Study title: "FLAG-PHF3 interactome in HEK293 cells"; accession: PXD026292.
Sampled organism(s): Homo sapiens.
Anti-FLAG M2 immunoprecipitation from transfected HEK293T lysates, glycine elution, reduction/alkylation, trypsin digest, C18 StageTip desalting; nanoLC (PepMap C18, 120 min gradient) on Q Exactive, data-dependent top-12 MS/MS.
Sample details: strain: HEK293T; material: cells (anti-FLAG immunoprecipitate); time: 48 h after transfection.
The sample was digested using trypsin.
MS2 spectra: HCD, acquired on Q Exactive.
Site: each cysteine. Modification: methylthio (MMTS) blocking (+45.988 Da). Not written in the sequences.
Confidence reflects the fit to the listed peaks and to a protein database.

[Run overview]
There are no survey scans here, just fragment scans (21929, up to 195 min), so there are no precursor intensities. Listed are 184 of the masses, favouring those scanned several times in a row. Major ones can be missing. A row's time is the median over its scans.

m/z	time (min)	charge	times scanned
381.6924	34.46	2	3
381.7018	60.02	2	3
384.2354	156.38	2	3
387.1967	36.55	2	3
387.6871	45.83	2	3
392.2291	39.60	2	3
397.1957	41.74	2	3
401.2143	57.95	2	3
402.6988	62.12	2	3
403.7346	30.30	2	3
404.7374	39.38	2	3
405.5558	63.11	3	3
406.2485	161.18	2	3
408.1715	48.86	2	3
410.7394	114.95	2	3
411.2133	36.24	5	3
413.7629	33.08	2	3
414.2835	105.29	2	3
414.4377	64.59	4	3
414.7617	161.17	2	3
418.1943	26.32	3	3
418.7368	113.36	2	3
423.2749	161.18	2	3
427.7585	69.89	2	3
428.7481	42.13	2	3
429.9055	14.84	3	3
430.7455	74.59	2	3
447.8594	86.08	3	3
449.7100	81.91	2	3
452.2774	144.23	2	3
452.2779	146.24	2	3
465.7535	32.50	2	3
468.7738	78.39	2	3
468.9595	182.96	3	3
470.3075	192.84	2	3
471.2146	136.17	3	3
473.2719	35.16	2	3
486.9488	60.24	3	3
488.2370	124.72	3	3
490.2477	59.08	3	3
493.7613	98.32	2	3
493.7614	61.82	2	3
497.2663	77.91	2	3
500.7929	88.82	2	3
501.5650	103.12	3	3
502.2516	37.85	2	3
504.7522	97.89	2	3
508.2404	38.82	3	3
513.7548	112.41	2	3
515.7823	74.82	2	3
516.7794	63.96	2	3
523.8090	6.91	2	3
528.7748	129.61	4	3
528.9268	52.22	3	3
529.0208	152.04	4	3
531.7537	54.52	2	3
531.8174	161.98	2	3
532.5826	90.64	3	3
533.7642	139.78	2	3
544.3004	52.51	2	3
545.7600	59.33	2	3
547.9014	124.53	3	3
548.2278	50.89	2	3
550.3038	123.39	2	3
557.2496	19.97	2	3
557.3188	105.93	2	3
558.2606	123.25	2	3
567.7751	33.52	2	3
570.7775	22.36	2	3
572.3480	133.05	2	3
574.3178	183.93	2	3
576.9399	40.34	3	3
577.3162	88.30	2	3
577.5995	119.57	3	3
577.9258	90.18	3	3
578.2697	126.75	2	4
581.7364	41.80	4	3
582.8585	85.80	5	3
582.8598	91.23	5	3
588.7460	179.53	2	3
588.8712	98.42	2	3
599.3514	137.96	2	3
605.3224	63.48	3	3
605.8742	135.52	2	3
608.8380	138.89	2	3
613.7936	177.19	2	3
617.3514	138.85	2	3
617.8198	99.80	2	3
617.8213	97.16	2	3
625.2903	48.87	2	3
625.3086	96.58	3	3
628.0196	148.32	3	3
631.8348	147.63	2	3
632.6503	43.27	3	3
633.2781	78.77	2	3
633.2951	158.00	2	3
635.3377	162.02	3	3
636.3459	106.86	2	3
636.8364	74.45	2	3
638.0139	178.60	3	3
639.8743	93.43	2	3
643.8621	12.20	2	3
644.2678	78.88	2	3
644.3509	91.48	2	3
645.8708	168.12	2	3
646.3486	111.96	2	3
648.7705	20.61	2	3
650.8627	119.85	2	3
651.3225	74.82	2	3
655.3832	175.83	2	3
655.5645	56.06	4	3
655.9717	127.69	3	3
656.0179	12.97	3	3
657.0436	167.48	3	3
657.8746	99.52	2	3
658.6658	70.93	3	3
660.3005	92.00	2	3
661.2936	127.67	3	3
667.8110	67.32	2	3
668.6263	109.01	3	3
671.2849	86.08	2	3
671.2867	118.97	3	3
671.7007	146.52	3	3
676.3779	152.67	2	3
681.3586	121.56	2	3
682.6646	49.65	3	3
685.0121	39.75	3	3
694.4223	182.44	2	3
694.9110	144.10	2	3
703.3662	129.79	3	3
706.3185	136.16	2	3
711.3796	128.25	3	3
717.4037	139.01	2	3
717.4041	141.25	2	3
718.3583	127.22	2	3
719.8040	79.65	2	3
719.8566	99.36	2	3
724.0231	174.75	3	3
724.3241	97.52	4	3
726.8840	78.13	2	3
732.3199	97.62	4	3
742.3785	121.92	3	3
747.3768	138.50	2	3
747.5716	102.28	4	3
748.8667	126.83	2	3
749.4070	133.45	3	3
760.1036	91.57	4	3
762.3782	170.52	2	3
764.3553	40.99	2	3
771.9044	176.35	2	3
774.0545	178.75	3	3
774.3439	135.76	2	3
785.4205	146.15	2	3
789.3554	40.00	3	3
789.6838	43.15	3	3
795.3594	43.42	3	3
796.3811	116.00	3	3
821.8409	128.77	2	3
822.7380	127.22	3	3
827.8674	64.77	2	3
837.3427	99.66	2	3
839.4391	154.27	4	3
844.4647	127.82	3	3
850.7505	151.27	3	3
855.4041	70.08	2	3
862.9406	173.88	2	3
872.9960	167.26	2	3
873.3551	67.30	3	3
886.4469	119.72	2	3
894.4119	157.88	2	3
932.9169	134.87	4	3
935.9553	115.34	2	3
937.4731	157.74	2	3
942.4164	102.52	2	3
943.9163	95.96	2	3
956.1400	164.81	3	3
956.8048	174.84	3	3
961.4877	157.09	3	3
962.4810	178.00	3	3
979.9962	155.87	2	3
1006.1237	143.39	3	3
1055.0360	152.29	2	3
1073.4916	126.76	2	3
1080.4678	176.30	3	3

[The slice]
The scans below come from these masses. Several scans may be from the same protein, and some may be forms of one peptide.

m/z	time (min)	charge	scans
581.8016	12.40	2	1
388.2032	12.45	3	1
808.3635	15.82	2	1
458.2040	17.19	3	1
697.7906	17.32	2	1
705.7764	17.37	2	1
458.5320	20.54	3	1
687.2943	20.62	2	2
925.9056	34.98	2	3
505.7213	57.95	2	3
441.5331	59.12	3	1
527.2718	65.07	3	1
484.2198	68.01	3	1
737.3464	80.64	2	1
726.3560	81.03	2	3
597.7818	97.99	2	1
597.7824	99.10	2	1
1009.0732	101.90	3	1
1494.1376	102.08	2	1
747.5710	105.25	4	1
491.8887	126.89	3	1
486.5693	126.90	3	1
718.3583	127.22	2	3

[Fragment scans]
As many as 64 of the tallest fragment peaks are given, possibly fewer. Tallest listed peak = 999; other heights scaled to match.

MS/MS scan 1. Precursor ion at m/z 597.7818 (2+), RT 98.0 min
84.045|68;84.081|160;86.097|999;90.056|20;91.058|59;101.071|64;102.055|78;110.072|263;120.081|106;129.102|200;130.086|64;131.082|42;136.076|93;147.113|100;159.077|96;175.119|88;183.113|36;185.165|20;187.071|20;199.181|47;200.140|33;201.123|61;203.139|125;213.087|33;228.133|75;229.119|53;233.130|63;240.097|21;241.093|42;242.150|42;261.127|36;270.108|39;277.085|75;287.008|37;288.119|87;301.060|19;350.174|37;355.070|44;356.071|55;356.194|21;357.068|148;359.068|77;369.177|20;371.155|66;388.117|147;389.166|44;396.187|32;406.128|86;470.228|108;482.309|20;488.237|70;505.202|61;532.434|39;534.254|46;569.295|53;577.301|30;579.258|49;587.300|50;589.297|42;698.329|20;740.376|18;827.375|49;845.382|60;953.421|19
Fragment ions: 90.056 (y1), 203.139 (y2), 350.174 (y3), 159.077 (b2), 288.119 (b3), 389.166 (b4), 488.237 (b5), 587.300 (b6), 845.382 (b8), 270.108 (b3-H2O), 371.155 (b4-H2O), 470.228 (b5-H2O), 569.295 (b6-H2O), 698.329 (b7-H2O), 827.375 (b8-H2O), 131.082 (a2), 388.117 (internal-EEM(+15.99)-H2O), 406.128 (internal-EEM(+15.99)), 84.045 (imm E-H2O), 86.097 (imm L/I), 102.055 (imm E)
Shortlist:
#1 TGETVVEEM(+15.99)IA	99%
From: PHD finger protein 3 (PHF3, Q92576)

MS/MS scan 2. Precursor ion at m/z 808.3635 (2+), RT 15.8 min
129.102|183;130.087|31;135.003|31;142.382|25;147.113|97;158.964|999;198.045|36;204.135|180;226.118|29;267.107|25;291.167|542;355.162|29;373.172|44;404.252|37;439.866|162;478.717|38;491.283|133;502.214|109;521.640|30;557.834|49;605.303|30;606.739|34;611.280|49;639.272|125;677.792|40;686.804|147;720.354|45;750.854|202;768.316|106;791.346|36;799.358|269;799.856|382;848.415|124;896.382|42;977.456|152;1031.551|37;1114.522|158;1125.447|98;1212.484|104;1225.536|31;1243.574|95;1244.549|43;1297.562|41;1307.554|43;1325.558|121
Fragment ions: 147.113 (y1), 204.135 (y2), 291.167 (y3), 404.252 (y4), 491.283 (y5), 720.354 (y7), 848.415 (y8), 977.456 (y9), 1114.522 (y10), 1243.574 (y11), 686.804 (y12++), 750.854 (y13++), 373.172 (b3), 502.214 (b4), 639.272 (b5), 768.316 (b6), 896.382 (b7), 1125.447 (b9), 1212.484 (b10), 606.739 (b10++), 1325.558 (b11), 129.102 (y1-H2O), 130.087 (y1-NH3), 1225.536 (y11-H2O), 677.792 (y12-H2O++), 226.118 (b2-H2O), 355.162 (b3-H2O), 1307.554 (b11-H2O), 611.280 (a5), 1297.562 (a11), 799.358 (prec-H2O++), 799.856 (prec-NH3++), 267.107 (internal-EH)
Shortlist:
#1 DKEEHEQNDSISGK	99%
From: PHD finger protein 3 (PHF3, Q92576)

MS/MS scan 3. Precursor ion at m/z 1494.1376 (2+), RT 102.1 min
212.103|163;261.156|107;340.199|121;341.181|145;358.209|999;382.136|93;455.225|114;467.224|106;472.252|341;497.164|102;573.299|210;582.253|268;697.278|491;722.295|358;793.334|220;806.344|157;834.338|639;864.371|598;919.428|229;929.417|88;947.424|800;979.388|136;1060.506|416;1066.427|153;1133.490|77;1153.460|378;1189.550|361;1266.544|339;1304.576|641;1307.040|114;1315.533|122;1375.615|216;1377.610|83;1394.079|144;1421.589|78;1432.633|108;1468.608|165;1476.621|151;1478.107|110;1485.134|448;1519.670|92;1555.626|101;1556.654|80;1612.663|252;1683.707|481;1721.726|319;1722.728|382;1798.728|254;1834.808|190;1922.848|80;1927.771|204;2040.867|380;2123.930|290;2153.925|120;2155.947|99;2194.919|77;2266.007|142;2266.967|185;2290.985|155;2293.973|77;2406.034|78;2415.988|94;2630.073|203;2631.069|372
Fragment ions: 261.156 (y2), 358.209 (y3), 472.252 (y4), 573.299 (y5), 722.295 (y6), 793.334 (y7), 864.371 (y8), 979.388 (y9), 1066.427 (y10), 1153.460 (y11), 1266.544 (y12), 1468.608 (y14), 1555.626 (y15), 1612.663 (y16), 1683.707 (y17), 1798.728 (y18), 1927.771 (y19), 2040.867 (y20), 2153.925 (y21), 2290.985 (y22), 2406.034 (y23), 1394.079 (y26++), 467.224 (b4), 582.253 (b5), 697.278 (b6), 834.338 (b7), 947.424 (b8), 1060.506 (b9), 1189.550 (b10), 1304.576 (b11), 1375.615 (b12), 1432.633 (b13), 1519.670 (b14), 1721.726 (b16), 1834.808 (b17), 2194.919 (b21), 1133.490 (b22++), 2630.073 (b25), 1315.533 (b25++), 340.199 (y3-H2O), 341.181 (y3-NH3), 455.225 (y4-NH3), 929.417 (b8-H2O), 806.344 (a7), 919.428 (a8), 1485.134 (prec-H2O++), 212.103 (internal-NP), 382.136 (internal-HED), 497.164 (internal-HEDD), 1722.728 (b16 13C), 2631.069 (b25 13C)
Shortlist:
#1 LSHEDDHILEDAGSSDISSDAACTNPNK	99%
From: PHD finger protein 3 (PHF3, Q92576)

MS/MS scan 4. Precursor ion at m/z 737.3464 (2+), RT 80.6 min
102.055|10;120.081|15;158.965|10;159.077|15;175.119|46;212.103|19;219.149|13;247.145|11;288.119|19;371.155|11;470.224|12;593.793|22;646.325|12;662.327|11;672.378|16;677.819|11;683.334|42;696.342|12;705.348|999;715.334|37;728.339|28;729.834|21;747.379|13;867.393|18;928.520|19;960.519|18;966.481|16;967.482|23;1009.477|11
Fragment ions: 175.119 (y1), 593.793 (y10++), 159.077 (b2), 288.119 (b3), 677.819 (y12-H2O++), 371.155 (b4-H2O), 470.224 (b5-H2O), 705.348 (prec-CH4SO++), 728.339 (prec-H2O++), 102.055 (imm E)
Shortlist:
#1 TGETVVEEM(+15.99)IATR, carrying a sodium ion in place of a proton (+21.982 Da) at an undetermined site	40%
From: PHD finger protein 3 (PHF3, Q92576), if the peptide is right

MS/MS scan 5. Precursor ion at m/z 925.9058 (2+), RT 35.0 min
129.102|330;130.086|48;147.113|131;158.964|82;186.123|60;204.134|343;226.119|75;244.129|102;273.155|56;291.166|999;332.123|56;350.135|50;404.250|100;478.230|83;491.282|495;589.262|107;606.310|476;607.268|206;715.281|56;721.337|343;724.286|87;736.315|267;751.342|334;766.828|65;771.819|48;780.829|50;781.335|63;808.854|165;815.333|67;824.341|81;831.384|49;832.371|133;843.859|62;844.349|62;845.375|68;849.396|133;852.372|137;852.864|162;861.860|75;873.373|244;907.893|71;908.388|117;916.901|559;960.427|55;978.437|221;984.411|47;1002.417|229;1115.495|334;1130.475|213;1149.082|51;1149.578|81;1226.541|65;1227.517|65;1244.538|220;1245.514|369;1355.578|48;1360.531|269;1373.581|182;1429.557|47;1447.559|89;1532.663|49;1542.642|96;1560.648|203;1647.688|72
Compared with scan 2, the neutral mass is about 235.08 Da heavier. Shared peaks include scan 2's y1, y2, y3, y4 and y5. Moved by the same mass, divided by the ion's charge: scan 2's b9 to 1360.531 (b11 here), b10 to 1447.559 (b12 here), b10++ to 724.286 (b12++ here), b11 to 1560.648 (b13 here).
Fragment ions: 147.113 (y1), 204.134 (y2), 291.166 (y3), 404.250 (y4), 491.282 (y5), 606.310 (y6), 721.337 (y7), 849.396 (y8), 978.437 (y9), 1115.495 (y10), 1244.538 (y11), 1373.581 (y12), 751.342 (y13++), 808.854 (y14++), 852.372 (y15++), 350.135 (b3), 478.230 (b4), 607.268 (b5), 736.315 (b6), 873.373 (b7), 1002.417 (b8), 1130.475 (b9), 1360.531 (b11), 1447.559 (b12), 724.286 (b12++), 1560.648 (b13), 780.829 (b13++), 1647.688 (b14), 824.341 (b14++), 129.102 (y1-H2O), 130.086 (y1-NH3), 186.123 (y2-H2O), 273.155 (y3-H2O), 831.384 (y8-H2O), 832.371 (y8-NH3), 960.427 (y9-H2O), 1227.517 (y11-NH3), 1355.578 (y12-H2O), 332.123 (b3-H2O), 589.262 (b5-H2O), 984.411 (b8-H2O), 1429.557 (b12-H2O), 715.281 (b12-H2O++), 1542.642 (b13-H2O), 771.819 (b13-H2O++), 815.333 (b14-H2O++), 845.375 (a7), 916.901 (prec-H2O++), 244.129 (internal-DK), 781.335 (b13++ 13C)
Shortlist:
#1 FSDKEEHEQN(+0.98)DSISGK	99%
From: PHD finger protein 3 (PHF3, Q92576)

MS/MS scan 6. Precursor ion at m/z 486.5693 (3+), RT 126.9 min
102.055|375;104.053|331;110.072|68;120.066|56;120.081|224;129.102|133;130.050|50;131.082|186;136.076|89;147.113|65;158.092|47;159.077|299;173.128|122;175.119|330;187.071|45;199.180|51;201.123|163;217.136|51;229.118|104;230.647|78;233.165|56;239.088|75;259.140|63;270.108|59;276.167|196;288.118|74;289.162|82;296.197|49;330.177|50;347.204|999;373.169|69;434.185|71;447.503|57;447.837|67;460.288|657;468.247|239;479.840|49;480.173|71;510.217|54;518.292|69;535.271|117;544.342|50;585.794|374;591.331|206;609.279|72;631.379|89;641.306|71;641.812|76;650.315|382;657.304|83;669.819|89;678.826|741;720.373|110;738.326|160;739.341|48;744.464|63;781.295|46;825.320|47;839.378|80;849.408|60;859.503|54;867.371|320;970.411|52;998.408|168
Fragment ions: nothing assigned
Shortlist: no peptide assigned

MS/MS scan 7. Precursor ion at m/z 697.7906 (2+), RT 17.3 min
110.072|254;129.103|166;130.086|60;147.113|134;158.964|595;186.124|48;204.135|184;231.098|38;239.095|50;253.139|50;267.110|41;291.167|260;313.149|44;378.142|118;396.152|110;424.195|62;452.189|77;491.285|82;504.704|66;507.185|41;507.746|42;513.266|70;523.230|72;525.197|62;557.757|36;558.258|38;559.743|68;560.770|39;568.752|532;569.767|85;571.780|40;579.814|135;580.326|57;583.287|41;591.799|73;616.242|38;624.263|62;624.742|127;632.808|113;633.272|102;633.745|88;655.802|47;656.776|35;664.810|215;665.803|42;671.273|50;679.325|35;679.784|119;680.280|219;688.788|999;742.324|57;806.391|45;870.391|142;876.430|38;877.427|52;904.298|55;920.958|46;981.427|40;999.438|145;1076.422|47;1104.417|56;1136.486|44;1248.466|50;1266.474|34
Relative to scan 2, the neutral mass is about 221.15 Da lighter. Recurring here: scan 2's y1, y2, y3 and y5. Shifted by that mass: scan 2's b9 to 904.298 (b7 here), b11 to 1104.417 (b9 here).
Fragment ions: 147.113 (y1), 204.135 (y2), 291.167 (y3), 491.285 (y5), 742.324 (y7), 870.391 (y8), 999.438 (y9), 1136.486 (y10), 568.752 (y10++), 633.272 (y11++), 396.152 (b3), 525.197 (b4), 904.298 (b7), 1104.417 (b9), 1248.466 (b11), 624.742 (b11++), 129.103 (y1-H2O), 130.086 (y1-NH3), 186.124 (y2-H2O), 981.427 (y9-H2O), 559.743 (y10-H2O++), 624.263 (y11-H2O++), 378.142 (b3-H2O), 507.185 (b4-H2O), 231.098 (a2), 1076.422 (a9), 688.788 (prec-H2O++), 267.110 (internal-EH), 110.072 (imm H)
Shortlist:
#1 EEHEQNDSISGK and a sodium ion in place of a proton (+21.982 Da), position not fixed by the fragments	90%
From: PHD finger protein 3 (PHF3, Q92576)

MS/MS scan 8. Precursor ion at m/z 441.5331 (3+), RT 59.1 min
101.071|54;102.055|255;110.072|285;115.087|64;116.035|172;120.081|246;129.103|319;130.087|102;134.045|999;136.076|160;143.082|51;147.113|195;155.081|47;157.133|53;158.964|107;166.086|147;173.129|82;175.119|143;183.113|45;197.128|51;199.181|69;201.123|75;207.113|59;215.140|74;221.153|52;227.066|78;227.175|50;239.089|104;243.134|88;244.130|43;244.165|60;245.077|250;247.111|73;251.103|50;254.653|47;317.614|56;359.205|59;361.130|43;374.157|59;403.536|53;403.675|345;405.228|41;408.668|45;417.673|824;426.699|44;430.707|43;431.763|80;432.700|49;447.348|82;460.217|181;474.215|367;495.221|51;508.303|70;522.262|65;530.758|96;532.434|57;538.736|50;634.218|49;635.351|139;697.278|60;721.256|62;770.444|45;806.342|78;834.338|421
Compared with scan 3, the neutral mass is about 1664.68 Da lighter. The peaks in common include that scan's b6 and b7. Shifted by that mass: that scan's y18 to 134.045 (y1 here).
Fragment ions: 134.045 (y1), 201.123 (b2), 697.278 (b6), 834.338 (b7), 417.673 (b7++), 474.215 (b8++), 530.758 (b9++), 116.035 (y1-H2O), 245.077 (y2-H2O), 183.113 (b2-H2O), 408.668 (b7-H2O++), 173.129 (a2), 806.342 (a7), 199.181 (internal-IL-CO), 215.140 (internal-LE-CO), 227.175 (internal-IL), 243.134 (internal-LE), 102.055 (imm E), 110.072 (imm H)
Shortlist:
#1 LSHEDDHILED	99%
From: PHD finger protein 3 (PHF3, Q92576)

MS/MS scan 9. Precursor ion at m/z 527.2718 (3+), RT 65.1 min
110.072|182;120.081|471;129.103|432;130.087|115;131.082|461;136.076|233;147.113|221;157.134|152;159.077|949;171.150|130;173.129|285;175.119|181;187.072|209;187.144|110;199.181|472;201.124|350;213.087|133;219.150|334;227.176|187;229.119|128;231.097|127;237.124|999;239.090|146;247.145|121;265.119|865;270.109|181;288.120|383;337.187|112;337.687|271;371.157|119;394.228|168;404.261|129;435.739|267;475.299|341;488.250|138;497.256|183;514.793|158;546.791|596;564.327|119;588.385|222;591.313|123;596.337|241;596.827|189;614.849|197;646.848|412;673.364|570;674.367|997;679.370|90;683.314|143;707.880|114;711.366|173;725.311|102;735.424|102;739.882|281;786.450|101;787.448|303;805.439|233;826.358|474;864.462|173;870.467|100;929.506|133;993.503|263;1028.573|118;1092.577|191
Relative to scan 1, the neutral mass is about 385.24 Da heavier. Recurring here: scan 1's b2 and b3. Moved by the same mass: scan 1's y1 to 475.299 (y4 here), y2 to 588.385 (y5 here), y3 to 735.424 (y6 here).
Fragment ions: 147.113 (y1), 404.261 (y3), 475.299 (y4), 588.385 (y5), 735.424 (y6), 864.462 (y7), 993.503 (y8), 497.256 (y8++), 1092.577 (y9), 546.791 (y9++), 646.848 (y11++), 711.366 (y12++), 739.882 (y13++), 159.077 (b2), 288.120 (b3), 129.103 (y1-H2O), 130.087 (y1-NH3), 929.506 (y8-CH4SO), 488.250 (y8-H2O++), 1028.573 (y9-CH4SO), 514.793 (y9-CH4SO++), 614.849 (y11-CH4SO++), 679.370 (y12-CH4SO++), 707.880 (y13-CH4SO++), 270.109 (b3-H2O), 371.157 (b4-H2O), 131.082 (a2)
Shortlist:
#1 TGETVVEEM(+15.99)IATRK	99%
From: PHD finger protein 3 (PHF3, Q92576)

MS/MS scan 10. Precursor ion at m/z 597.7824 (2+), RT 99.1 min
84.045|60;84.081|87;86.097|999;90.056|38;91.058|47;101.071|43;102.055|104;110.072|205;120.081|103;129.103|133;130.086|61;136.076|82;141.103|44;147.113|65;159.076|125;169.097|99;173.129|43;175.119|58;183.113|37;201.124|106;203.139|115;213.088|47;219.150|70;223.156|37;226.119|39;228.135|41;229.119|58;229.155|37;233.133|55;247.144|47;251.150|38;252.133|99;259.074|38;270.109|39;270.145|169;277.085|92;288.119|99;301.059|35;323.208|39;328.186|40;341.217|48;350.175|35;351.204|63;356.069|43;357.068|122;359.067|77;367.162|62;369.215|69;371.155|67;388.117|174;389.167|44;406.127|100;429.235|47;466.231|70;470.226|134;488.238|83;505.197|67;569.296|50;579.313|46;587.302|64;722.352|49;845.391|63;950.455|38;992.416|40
The same precursor as scan 1. The peaks in common include scan 1's b3, b4, b5, b6, b8, y1, y2 and y3.
Fragment ions: 90.056 (y1), 203.139 (y2), 350.175 (y3), 159.076 (b2), 288.119 (b3), 389.167 (b4), 488.238 (b5), 587.302 (b6), 845.391 (b8), 992.416 (b9), 270.109 (b3-H2O), 371.155 (b4-H2O), 470.226 (b5-H2O), 569.296 (b6-H2O), 328.186 (internal-VVE), 388.117 (internal-EEM(+15.99)-H2O), 406.127 (internal-EEM(+15.99)), 429.235 (internal-ETVV), 505.197 (internal-VEEM(+15.99)), 84.045 (imm E-H2O), 86.097 (imm L/I), 102.055 (imm E)
Shortlist:
#1 TGETVVEEM(+15.99)IA	99%
From: PHD finger protein 3 (PHF3, Q92576)

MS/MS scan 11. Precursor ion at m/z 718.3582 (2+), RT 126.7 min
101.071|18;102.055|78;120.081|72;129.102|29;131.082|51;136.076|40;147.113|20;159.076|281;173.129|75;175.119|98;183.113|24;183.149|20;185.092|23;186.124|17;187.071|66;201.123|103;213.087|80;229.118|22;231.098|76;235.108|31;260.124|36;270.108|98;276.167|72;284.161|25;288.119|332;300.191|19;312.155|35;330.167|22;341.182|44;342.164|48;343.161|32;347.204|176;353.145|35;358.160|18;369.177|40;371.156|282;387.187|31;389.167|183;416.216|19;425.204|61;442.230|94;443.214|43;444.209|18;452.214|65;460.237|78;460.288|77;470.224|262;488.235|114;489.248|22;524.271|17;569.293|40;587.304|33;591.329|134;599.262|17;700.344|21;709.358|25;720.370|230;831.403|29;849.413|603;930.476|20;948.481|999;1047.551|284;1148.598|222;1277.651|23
Compared with scan 9, the neutral mass is about 144.09 Da lighter. The peaks in common include that scan's b2 and b3. Moved by the same mass: scan 9's y6 to 591.329 (y5 here), y7 to 720.370 (y6 here), y8 to 849.413 (y7 here), y9 to 948.481 (y8 here).
Fragment ions: 175.119 (y1), 276.167 (y2), 347.204 (y3), 460.288 (y4), 591.329 (y5), 720.370 (y6), 849.413 (y7), 948.481 (y8), 1047.551 (y9), 1148.598 (y10), 1277.651 (y11), 159.076 (b2), 288.119 (b3), 389.167 (b4), 488.235 (b5), 587.304 (b6), 831.403 (y7-H2O), 930.476 (y8-H2O), 270.108 (b3-H2O), 371.156 (b4-H2O), 470.224 (b5-H2O), 569.293 (b6-H2O), 131.082 (a2), 260.124 (a3), 460.237 (a5), 709.358 (prec-H2O++), 173.129 (internal-TV-CO), 183.113 (internal-TV-H2O), 187.071 (internal-GE), 201.123 (internal-TV), 213.087 (internal-ET-H2O), 229.118 (internal-VE), 231.098 (internal-ET), 300.191 (internal-TVV), 312.155 (internal-ETV-H2O), 330.167 (internal-ETV), 358.160 (internal-VEE), 387.187 (internal-GETV), 102.055 (imm E)
Shortlist:
#1 TGETVVEEMIATR	99%
From: PHD finger protein 3 (PHF3, Q92576)

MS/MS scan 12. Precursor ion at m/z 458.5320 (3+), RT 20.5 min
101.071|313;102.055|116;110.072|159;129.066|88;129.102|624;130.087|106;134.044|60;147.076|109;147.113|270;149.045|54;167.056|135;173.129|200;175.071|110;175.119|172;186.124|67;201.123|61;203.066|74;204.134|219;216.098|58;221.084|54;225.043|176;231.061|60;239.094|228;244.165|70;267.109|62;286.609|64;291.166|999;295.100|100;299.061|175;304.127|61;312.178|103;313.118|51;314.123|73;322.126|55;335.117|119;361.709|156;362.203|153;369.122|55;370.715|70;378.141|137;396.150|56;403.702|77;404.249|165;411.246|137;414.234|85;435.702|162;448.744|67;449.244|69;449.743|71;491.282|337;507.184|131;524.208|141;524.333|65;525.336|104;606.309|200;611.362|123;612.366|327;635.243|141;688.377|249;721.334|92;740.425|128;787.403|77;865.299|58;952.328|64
Against scan 5, this peptide measures about 477.22 Da lighter. Recurring here: that scan's y1, y2, y3, y4, y5, y6 and y7. Shifted by that mass: scan 5's b7 to 396.150 (b3 here).
Fragment ions: 147.113 (y1), 204.134 (y2), 291.166 (y3), 404.249 (y4), 491.282 (y5), 606.309 (y6), 721.334 (y7), 396.150 (b3), 129.102 (y1-H2O), 130.087 (y1-NH3), 186.124 (y2-H2O), 378.141 (b3-H2O), 507.184 (b4-H2O), 635.243 (b5-H2O), 865.299 (b7-H2O), 952.328 (b8-H2O), 102.055 (a1), 524.208 (internal-EHEQ), 101.071 (imm Q), 110.072 (imm H)
Shortlist:
#1 EEHEQN(+0.98)DSISGK	99%
From: PHD finger protein 3 (PHF3, Q92576)

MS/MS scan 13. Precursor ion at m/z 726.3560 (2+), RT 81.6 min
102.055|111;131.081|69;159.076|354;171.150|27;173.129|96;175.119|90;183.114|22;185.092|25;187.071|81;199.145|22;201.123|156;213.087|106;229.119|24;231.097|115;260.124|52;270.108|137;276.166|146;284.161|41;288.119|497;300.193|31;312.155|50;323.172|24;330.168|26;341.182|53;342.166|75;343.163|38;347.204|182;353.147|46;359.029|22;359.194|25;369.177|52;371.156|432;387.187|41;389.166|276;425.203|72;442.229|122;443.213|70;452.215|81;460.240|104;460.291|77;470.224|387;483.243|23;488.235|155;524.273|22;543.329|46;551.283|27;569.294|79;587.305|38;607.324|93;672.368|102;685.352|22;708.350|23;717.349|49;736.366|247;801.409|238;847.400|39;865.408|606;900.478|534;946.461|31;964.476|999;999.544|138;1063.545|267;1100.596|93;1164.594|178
Against scan 11, the neutral mass is about 16.00 Da heavier. Shared peaks include that scan's b3, b4, b5, b6, y1, y2, y3 and y4. Shifted by that mass: scan 11's y5 to 607.324, y6 to 736.366, y7 to 865.408, y8 to 964.476, y9 to 1063.545.
Fragment ions: 175.119 (y1), 276.166 (y2), 347.204 (y3), 460.291 (y4), 607.324 (y5), 736.366 (y6), 865.408 (y7), 964.476 (y8), 1063.545 (y9), 1164.594 (y10), 159.076 (b2), 288.119 (b3), 389.166 (b4), 488.235 (b5), 587.305 (b6), 543.329 (y5-CH4SO), 672.368 (y6-CH4SO), 801.409 (y7-CH4SO), 847.400 (y7-H2O), 900.478 (y8-CH4SO), 946.461 (y8-H2O), 999.544 (y9-CH4SO), 1100.596 (y10-CH4SO), 270.108 (b3-H2O), 371.156 (b4-H2O), 470.224 (b5-H2O), 569.294 (b6-H2O), 131.081 (a2), 260.124 (a3), 460.240 (a5), 717.349 (prec-H2O++), 171.150 (internal-VV-CO), 173.129 (internal-TV-CO), 183.114 (internal-TV-H2O), 187.071 (internal-GE), 199.145 (internal-VV), 201.123 (internal-TV), 213.087 (internal-ET-H2O), 229.119 (internal-VE), 231.097 (internal-ET), 300.193 (internal-TVV), 312.155 (internal-ETV-H2O), 330.168 (internal-ETV), 387.187 (internal-GETV), 102.055 (imm E)
Shortlist:
#1 TGETVVEEM(+15.99)IATR	99%
From: PHD finger protein 3 (PHF3, Q92576)

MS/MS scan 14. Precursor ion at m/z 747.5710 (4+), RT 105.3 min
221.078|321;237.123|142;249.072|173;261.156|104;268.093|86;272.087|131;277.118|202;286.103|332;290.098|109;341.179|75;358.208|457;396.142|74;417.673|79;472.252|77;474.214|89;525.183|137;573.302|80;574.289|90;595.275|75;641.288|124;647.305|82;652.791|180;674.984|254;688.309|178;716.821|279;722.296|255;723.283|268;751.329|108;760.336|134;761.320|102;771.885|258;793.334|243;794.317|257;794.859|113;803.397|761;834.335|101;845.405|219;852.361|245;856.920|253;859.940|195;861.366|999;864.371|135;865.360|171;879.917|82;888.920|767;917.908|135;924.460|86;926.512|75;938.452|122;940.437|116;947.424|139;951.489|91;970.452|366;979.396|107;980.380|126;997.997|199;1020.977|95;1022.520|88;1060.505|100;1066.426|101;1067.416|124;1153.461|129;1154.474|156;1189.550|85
The same neutral mass as scan 3, at another charge, but 3 min later. Recurring here: that scan's y4, y5, y6, y7, y8, y9, y10 and y11.
Fragment ions: 261.156 (y2), 358.208 (y3), 472.252 (y4), 573.302 (y5), 722.296 (y6), 793.334 (y7), 864.371 (y8), 979.396 (y9), 1066.426 (y10), 1153.461 (y11), 834.335 (b7), 417.673 (b7++), 947.424 (b8), 474.214 (b8++), 1060.505 (b9), 1189.550 (b10), 595.275 (b10++), 652.791 (b11++), 688.309 (b12++), 716.821 (b13++), 760.336 (b14++), 861.366 (b16++), 917.908 (b17++), 641.288 (b18+++), 341.179 (y3-NH3), 751.329 (b14-H2O++), 852.361 (b16-H2O++), 272.087 (internal-SSD-H2O), 290.098 (internal-SSD), 1154.474 (y11 13C)
Shortlist:
#1 LSHEDDHILEDAGSSDISSDAACTNPNK	99%
From: PHD finger protein 3 (PHF3, Q92576)

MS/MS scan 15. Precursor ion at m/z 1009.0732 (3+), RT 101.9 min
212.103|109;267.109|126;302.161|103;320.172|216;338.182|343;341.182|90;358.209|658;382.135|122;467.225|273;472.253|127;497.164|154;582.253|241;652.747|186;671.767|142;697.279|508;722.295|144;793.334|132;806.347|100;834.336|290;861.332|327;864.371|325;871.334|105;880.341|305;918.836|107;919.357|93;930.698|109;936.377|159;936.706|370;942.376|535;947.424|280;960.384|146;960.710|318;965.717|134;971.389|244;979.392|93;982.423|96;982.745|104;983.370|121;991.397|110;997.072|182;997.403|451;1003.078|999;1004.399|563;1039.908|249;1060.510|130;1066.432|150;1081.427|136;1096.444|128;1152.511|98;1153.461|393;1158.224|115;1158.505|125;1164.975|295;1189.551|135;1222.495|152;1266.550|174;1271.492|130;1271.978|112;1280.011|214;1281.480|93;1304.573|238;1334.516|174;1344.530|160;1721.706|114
Compared with scan 3, this peptide measures about 37.94 Da heavier. Recurring here: that scan's y4, y6, y7, y8, y9, y10, y11 and y12. Shifted by that mass, divided by the ion's charge: scan 3's b25++ to 1334.516.
Fragment ions: 358.209 (y3), 472.253 (y4), 722.295 (y6), 793.334 (y7), 864.371 (y8), 979.392 (y9), 1066.432 (y10), 1153.461 (y11), 1266.550 (y12), 918.836 (y18++), 983.370 (y19++), 1039.908 (y20++), 1096.444 (y21++), 1164.975 (y22++), 1222.495 (y23++), 1280.011 (y24++), 1344.530 (y25++), 942.376 (y26+++), 338.182 (b3), 467.225 (b4), 582.253 (b5), 697.279 (b6), 834.336 (b7), 947.424 (b8), 1060.510 (b9), 1189.551 (b10), 671.767 (b11++), 880.341 (b16++), 1081.427 (b20++), 1334.516 (b25++), 341.182 (y3-NH3), 1271.492 (y24-NH3++), 320.172 (b3-H2O), 871.334 (b16-H2O++), 971.389 (b18-H2O++), 806.347 (a7), 1003.078 (prec-H2O+++), 212.103 (internal-NP), 267.109 (internal-HE), 382.135 (internal-HED), 497.164 (internal-HEDD)
Shortlist:
#1 LSHEDDHILEDAGSSDISSDAACTNPNK, carrying a calcium ion in place of two protons (+37.947 Da) at an undetermined site	90%
From: PHD finger protein 3 (PHF3, Q92576)

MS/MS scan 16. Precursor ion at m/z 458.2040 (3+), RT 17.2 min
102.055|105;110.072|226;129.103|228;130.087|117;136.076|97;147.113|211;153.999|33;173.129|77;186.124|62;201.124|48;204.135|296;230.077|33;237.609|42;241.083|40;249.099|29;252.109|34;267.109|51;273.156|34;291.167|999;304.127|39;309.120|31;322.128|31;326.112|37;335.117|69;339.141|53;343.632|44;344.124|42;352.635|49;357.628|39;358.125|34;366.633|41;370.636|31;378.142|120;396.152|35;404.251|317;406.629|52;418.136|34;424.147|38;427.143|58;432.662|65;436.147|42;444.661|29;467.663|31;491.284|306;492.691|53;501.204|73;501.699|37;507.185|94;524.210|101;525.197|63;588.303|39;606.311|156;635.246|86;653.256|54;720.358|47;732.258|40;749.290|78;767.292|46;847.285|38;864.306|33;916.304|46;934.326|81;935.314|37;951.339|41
Relative to scan 12, the neutral mass is about 0.98 Da lighter. Shared peaks include that scan's b3, y1, y2, y3, y4, y5 and y6. Shifted by that mass: scan 12's y7 to 720.358.
Fragment ions: 147.113 (y1), 204.135 (y2), 291.167 (y3), 404.251 (y4), 491.284 (y5), 606.311 (y6), 720.358 (y7), 396.152 (b3), 525.197 (b4), 653.256 (b5), 767.292 (b6), 129.103 (y1-H2O), 130.087 (y1-NH3), 186.124 (y2-H2O), 273.156 (y3-H2O), 588.303 (y6-H2O), 241.083 (b2-H2O), 378.142 (b3-H2O), 507.185 (b4-H2O), 635.246 (b5-H2O), 749.290 (b6-H2O), 864.306 (b7-H2O), 432.662 (b7-H2O++), 951.339 (b8-H2O), 102.055 (a1), 173.129 (internal-SI-CO), 201.124 (internal-SI), 230.077 (internal-ND), 249.099 (internal-EH-H2O), 267.109 (internal-EH), 524.210 (internal-EHEQ), 110.072 (imm H)
Shortlist:
#1 EEHEQNDSISGK	99%
From: PHD finger protein 3 (PHF3, Q92576)

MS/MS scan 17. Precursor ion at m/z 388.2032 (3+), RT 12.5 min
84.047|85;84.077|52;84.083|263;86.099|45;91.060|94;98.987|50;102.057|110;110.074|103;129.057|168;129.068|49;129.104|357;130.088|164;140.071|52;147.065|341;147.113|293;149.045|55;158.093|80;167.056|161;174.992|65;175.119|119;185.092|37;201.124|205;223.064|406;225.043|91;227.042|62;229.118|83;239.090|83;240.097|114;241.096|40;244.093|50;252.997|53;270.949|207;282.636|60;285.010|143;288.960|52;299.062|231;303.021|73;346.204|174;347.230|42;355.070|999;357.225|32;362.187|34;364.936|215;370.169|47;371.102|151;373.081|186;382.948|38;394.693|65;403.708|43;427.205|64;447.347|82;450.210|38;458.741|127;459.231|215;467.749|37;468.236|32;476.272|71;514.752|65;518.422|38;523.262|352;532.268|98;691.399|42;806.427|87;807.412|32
Fragment ions: 147.113 (y1), 347.230 (y3), 476.272 (y4), 691.399 (y6), 346.204 (y6++), 806.427 (y7), 467.749 (y8++), 532.268 (y9++), 229.118 (b2), 130.088 (y1-NH3), 458.741 (y8-H2O++), 459.231 (y8-NH3++), 523.262 (y9-H2O++), 450.210 (b8-H2O++), 201.124 (a2)
Shortlist:
#1 VEQDSKETVK	99%
From: PHD finger protein 3 (PHF3, Q92576)

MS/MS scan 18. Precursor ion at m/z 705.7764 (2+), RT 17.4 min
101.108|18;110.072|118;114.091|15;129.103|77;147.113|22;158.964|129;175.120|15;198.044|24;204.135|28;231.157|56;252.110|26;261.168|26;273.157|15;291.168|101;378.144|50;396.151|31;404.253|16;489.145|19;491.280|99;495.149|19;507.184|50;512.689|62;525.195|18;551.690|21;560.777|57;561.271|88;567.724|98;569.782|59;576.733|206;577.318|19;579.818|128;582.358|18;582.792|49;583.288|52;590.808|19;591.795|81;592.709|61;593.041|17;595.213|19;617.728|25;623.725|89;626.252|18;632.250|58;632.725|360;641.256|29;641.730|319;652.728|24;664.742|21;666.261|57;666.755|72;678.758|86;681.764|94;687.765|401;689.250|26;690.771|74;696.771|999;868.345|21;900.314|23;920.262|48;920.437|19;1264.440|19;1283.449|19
Compared with scan 16, this peptide measures about 37.95 Da heavier. Recurring here: scan 16's b3, b4, y1, y2, y3, y4 and y5.
Fragment ions: 147.113 (y1), 204.135 (y2), 291.168 (y3), 404.253 (y4), 491.280 (y5), 576.733 (y10++), 641.256 (y11++), 396.151 (b3), 525.195 (b4), 920.262 (b7), 1264.440 (b11), 632.725 (b11++), 129.103 (y1-H2O), 273.157 (y3-H2O), 626.252 (y6-H2O), 868.345 (y8-H2O), 567.724 (y10-H2O++), 632.250 (y11-H2O++), 378.144 (b3-H2O), 507.184 (b4-H2O), 495.149 (b8-H2O++), 551.690 (b9-H2O++), 595.213 (b10-H2O++), 623.725 (b11-H2O++), 696.771 (prec-H2O++), 101.108 (imm K), 110.072 (imm H)
Shortlist:
#1 EEHEQNDSISGK, carrying a calcium ion in place of two protons (+37.947 Da) at an undetermined site	90%
From: PHD finger protein 3 (PHF3, Q92576)

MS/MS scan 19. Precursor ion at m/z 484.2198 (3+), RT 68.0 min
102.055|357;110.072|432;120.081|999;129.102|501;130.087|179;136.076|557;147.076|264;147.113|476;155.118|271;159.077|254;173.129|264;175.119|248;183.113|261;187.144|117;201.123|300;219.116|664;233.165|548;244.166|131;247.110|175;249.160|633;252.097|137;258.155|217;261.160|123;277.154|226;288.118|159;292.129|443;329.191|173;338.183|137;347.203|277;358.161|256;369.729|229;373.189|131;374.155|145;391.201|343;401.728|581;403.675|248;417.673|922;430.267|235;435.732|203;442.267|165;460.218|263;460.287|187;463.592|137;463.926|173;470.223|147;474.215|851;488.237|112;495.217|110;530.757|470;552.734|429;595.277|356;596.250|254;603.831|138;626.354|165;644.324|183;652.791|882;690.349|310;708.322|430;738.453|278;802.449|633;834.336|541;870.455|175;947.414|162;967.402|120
Against scan 8, this peptide measures about 128.06 Da heavier. Recurring here: scan 8's b2, b7, b7++, b8++ and b9++.
Fragment ions: 147.076 (y2), 201.123 (b2), 338.183 (b3), 834.336 (b7), 417.673 (b7++), 947.414 (b8), 474.215 (b8++), 530.757 (b9++), 595.277 (b10++), 652.791 (b11++), 183.113 (b2-H2O), 173.129 (a2), 358.161 (internal-LED), 102.055 (imm E), 110.072 (imm H)
Shortlist:
#1 LSHEDDHILEDAG	99%
From: PHD finger protein 3 (PHF3, Q92576)

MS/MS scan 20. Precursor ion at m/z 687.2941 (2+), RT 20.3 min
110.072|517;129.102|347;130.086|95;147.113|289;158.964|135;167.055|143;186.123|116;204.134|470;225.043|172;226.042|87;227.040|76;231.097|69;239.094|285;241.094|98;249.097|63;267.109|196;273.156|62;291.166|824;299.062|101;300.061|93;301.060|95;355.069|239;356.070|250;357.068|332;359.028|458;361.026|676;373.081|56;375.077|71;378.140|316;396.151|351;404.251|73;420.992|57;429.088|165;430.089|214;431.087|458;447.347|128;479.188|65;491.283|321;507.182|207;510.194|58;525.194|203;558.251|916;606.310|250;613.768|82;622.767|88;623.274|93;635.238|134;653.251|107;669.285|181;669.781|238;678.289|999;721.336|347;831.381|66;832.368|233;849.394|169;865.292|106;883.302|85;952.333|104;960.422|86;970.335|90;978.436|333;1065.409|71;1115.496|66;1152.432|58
The same neutral mass as scan 12, at another charge and at about the same time. Recurring here: scan 12's b3, y1, y2, y3, y4, y5, y6 and y7.
Fragment ions: 147.113 (y1), 204.134 (y2), 291.166 (y3), 404.251 (y4), 491.283 (y5), 606.310 (y6), 721.336 (y7), 849.394 (y8), 978.436 (y9), 1115.496 (y10), 558.251 (y10++), 622.767 (y11++), 396.151 (b3), 525.194 (b4), 653.251 (b5), 883.302 (b7), 970.335 (b8), 129.102 (y1-H2O), 130.086 (y1-NH3), 186.123 (y2-H2O), 273.156 (y3-H2O), 831.381 (y8-H2O), 832.368 (y8-NH3), 960.422 (y9-H2O), 613.768 (y11-H2O++), 378.140 (b3-H2O), 507.182 (b4-H2O), 635.238 (b5-H2O), 865.292 (b7-H2O), 952.333 (b8-H2O), 1065.409 (b9-H2O), 231.097 (a2), 678.289 (prec-H2O++), 249.097 (internal-EH-H2O), 267.109 (internal-EH), 510.194 (internal-HEQN(+0.98)), 110.072 (imm H), 623.274 (y11++ 13C)
Shortlist:
#1 EEHEQN(+0.98)DSISGK	99%
From: PHD finger protein 3 (PHF3, Q92576)

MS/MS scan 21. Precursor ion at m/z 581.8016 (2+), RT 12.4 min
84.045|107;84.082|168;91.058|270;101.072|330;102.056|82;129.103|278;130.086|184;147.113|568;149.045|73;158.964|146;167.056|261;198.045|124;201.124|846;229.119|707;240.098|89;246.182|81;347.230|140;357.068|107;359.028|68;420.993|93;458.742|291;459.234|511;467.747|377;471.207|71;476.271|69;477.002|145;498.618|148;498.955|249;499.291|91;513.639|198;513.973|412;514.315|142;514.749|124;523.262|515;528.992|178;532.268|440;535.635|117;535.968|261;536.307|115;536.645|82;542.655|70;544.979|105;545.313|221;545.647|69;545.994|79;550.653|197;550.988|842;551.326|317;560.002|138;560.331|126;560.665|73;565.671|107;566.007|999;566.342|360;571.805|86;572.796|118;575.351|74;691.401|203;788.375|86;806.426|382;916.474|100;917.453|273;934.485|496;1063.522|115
Same neutral mass as scan 17, at another charge and at about the same time. Recurring here: scan 17's b2, y1, y3, y4, y6, y7, y8++ and y9++.
Fragment ions: 147.113 (y1), 246.182 (y2), 347.230 (y3), 476.271 (y4), 691.401 (y6), 806.426 (y7), 934.485 (y8), 467.747 (y8++), 1063.522 (y9), 532.268 (y9++), 229.119 (b2), 129.103 (y1-H2O), 130.086 (y1-NH3), 916.474 (y8-H2O), 917.453 (y8-NH3), 458.742 (y8-H2O++), 459.234 (y8-NH3++), 523.262 (y9-H2O++), 201.124 (a2), 572.796 (prec-H2O++), 84.045 (imm E-H2O), 84.082 (imm K-NH3), 101.072 (imm Q), 102.056 (imm E)
Shortlist:
#1 VEQDSKETVK	99%
From: PHD finger protein 3 (PHF3, Q92576)

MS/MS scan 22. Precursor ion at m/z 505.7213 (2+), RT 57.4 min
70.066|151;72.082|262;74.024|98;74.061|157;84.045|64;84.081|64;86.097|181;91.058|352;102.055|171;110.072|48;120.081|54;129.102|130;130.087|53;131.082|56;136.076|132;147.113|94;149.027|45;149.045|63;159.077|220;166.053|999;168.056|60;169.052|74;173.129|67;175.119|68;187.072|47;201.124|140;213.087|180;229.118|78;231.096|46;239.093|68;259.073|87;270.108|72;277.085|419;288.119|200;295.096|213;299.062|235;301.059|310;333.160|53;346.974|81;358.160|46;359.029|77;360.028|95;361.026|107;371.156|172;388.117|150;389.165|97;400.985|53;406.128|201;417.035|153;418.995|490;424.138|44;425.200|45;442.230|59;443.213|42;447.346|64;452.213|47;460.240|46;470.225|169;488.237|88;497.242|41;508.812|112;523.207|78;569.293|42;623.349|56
Compared with scan 1, the neutral mass is about 184.12 Da lighter. Recurring here: scan 1's b2, b3, b4 and b5. Moved by the same mass: scan 1's y3 to 166.053 (y1 here).
Fragment ions: 166.053 (y1), 295.096 (y2), 424.138 (y3), 523.207 (y4), 159.077 (b2), 288.119 (b3), 389.165 (b4), 488.237 (b5), 231.096 (y2-CH4SO), 277.085 (y2-H2O), 406.128 (y3-H2O), 270.108 (b3-H2O), 371.156 (b4-H2O), 470.225 (b5-H2O), 569.293 (b6-H2O), 74.061 (a1), 131.082 (a2), 460.240 (a5), 173.129 (internal-TV-CO), 187.072 (internal-GE), 201.124 (internal-TV), 229.118 (internal-VE), 358.160 (internal-VEE), 72.082 (imm V), 84.045 (imm E-H2O), 102.055 (imm E)
Shortlist:
#1 TGETVVEEM(+15.99)	99%
From: PHD finger protein 3 (PHF3, Q92576)

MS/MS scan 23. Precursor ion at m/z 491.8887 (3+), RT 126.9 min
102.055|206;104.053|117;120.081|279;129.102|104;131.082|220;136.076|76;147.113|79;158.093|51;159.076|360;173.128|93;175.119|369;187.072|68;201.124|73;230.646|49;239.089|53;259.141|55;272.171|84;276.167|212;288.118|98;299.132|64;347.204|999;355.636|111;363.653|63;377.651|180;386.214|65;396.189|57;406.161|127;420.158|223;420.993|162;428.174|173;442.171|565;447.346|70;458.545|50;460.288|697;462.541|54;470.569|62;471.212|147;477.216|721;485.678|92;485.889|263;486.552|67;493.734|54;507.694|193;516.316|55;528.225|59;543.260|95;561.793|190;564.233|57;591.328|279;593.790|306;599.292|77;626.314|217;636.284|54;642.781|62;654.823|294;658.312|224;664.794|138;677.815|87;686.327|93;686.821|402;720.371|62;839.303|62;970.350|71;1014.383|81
Against scan 11, this peptide measures about 37.94 Da heavier. Recurring here: that scan's b2, b3, y1, y2, y3, y4, y5 and y6.
Fragment ions: 175.119 (y1), 276.167 (y2), 347.204 (y3), 460.288 (y4), 230.646 (y4++), 591.328 (y5), 720.371 (y6), 396.189 (y10+++), 159.076 (b2), 288.118 (b3), 1014.383 (b9), 158.093 (y1-NH3), 259.141 (y2-NH3), 131.082 (a2), 485.889 (prec-H2O+++), 173.128 (internal-TV-CO), 187.072 (internal-GE), 201.124 (internal-TV), 102.055 (imm E), 104.053 (imm M)
Shortlist:
#1 TGETVVEEMIATR, carrying a calcium ion in place of two protons (+37.947 Da) at an undetermined site	90%
From: PHD finger protein 3 (PHF3, Q92576)

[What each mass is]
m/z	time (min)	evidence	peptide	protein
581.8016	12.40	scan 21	VEQDSKETVK	PHF3
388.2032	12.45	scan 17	VEQDSKETVK	PHF3
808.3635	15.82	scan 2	DKEEHEQNDSISGK	PHF3
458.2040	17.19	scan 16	EEHEQNDSISGK	PHF3
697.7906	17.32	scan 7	EEHEQNDSISGK plus a sodium ion in place of a proton (+21.982 Da), site not determined	PHF3
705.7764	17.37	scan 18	EEHEQNDSISGK, carrying a calcium ion in place of two protons (+37.947 Da) at an undetermined site	PHF3
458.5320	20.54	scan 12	EEHEQN(+0.98)DSISGK	PHF3
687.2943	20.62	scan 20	EEHEQN(+0.98)DSISGK	PHF3
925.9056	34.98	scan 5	FSDKEEHEQN(+0.98)DSISGK	PHF3
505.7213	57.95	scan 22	TGETVVEEM(+15.99)	PHF3
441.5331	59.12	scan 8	LSHEDDHILED	PHF3
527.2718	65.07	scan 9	TGETVVEEM(+15.99)IATRK	PHF3
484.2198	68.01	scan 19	LSHEDDHILEDAG	PHF3
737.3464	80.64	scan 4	TGETVVEEM(+15.99)IATR plus a sodium ion in place of a proton (+21.982 Da), site not determined (only a guess)	PHF3, if the peptide is right
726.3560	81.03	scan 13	TGETVVEEM(+15.99)IATR	PHF3
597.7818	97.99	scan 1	TGETVVEEM(+15.99)IA	PHF3
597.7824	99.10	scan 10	TGETVVEEM(+15.99)IA	PHF3
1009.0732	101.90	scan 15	LSHEDDHILEDAGSSDISSDAACTNPNK, carrying a calcium ion in place of two protons (+37.947 Da) at an undetermined site	PHF3
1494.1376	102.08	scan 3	LSHEDDHILEDAGSSDISSDAACTNPNK	PHF3
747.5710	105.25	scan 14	LSHEDDHILEDAGSSDISSDAACTNPNK	PHF3
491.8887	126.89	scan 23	TGETVVEEMIATR + a calcium ion in place of two protons (+37.947 Da) (site open)	PHF3
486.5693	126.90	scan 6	unlabelled	-
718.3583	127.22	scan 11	TGETVVEEMIATR	PHF3

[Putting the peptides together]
- Scans 1, 2, 3, 5, 7, 8, 9, 10, 11, 12, 13, 14, 15, 16, 17, 18, 19, 20, 21, 22 and 23: 11 peptides of PHD finger protein 3 (PHF3, Q92576). These scans cover residues 288-355 of its 2039 residues. Scan 4 may belong here too.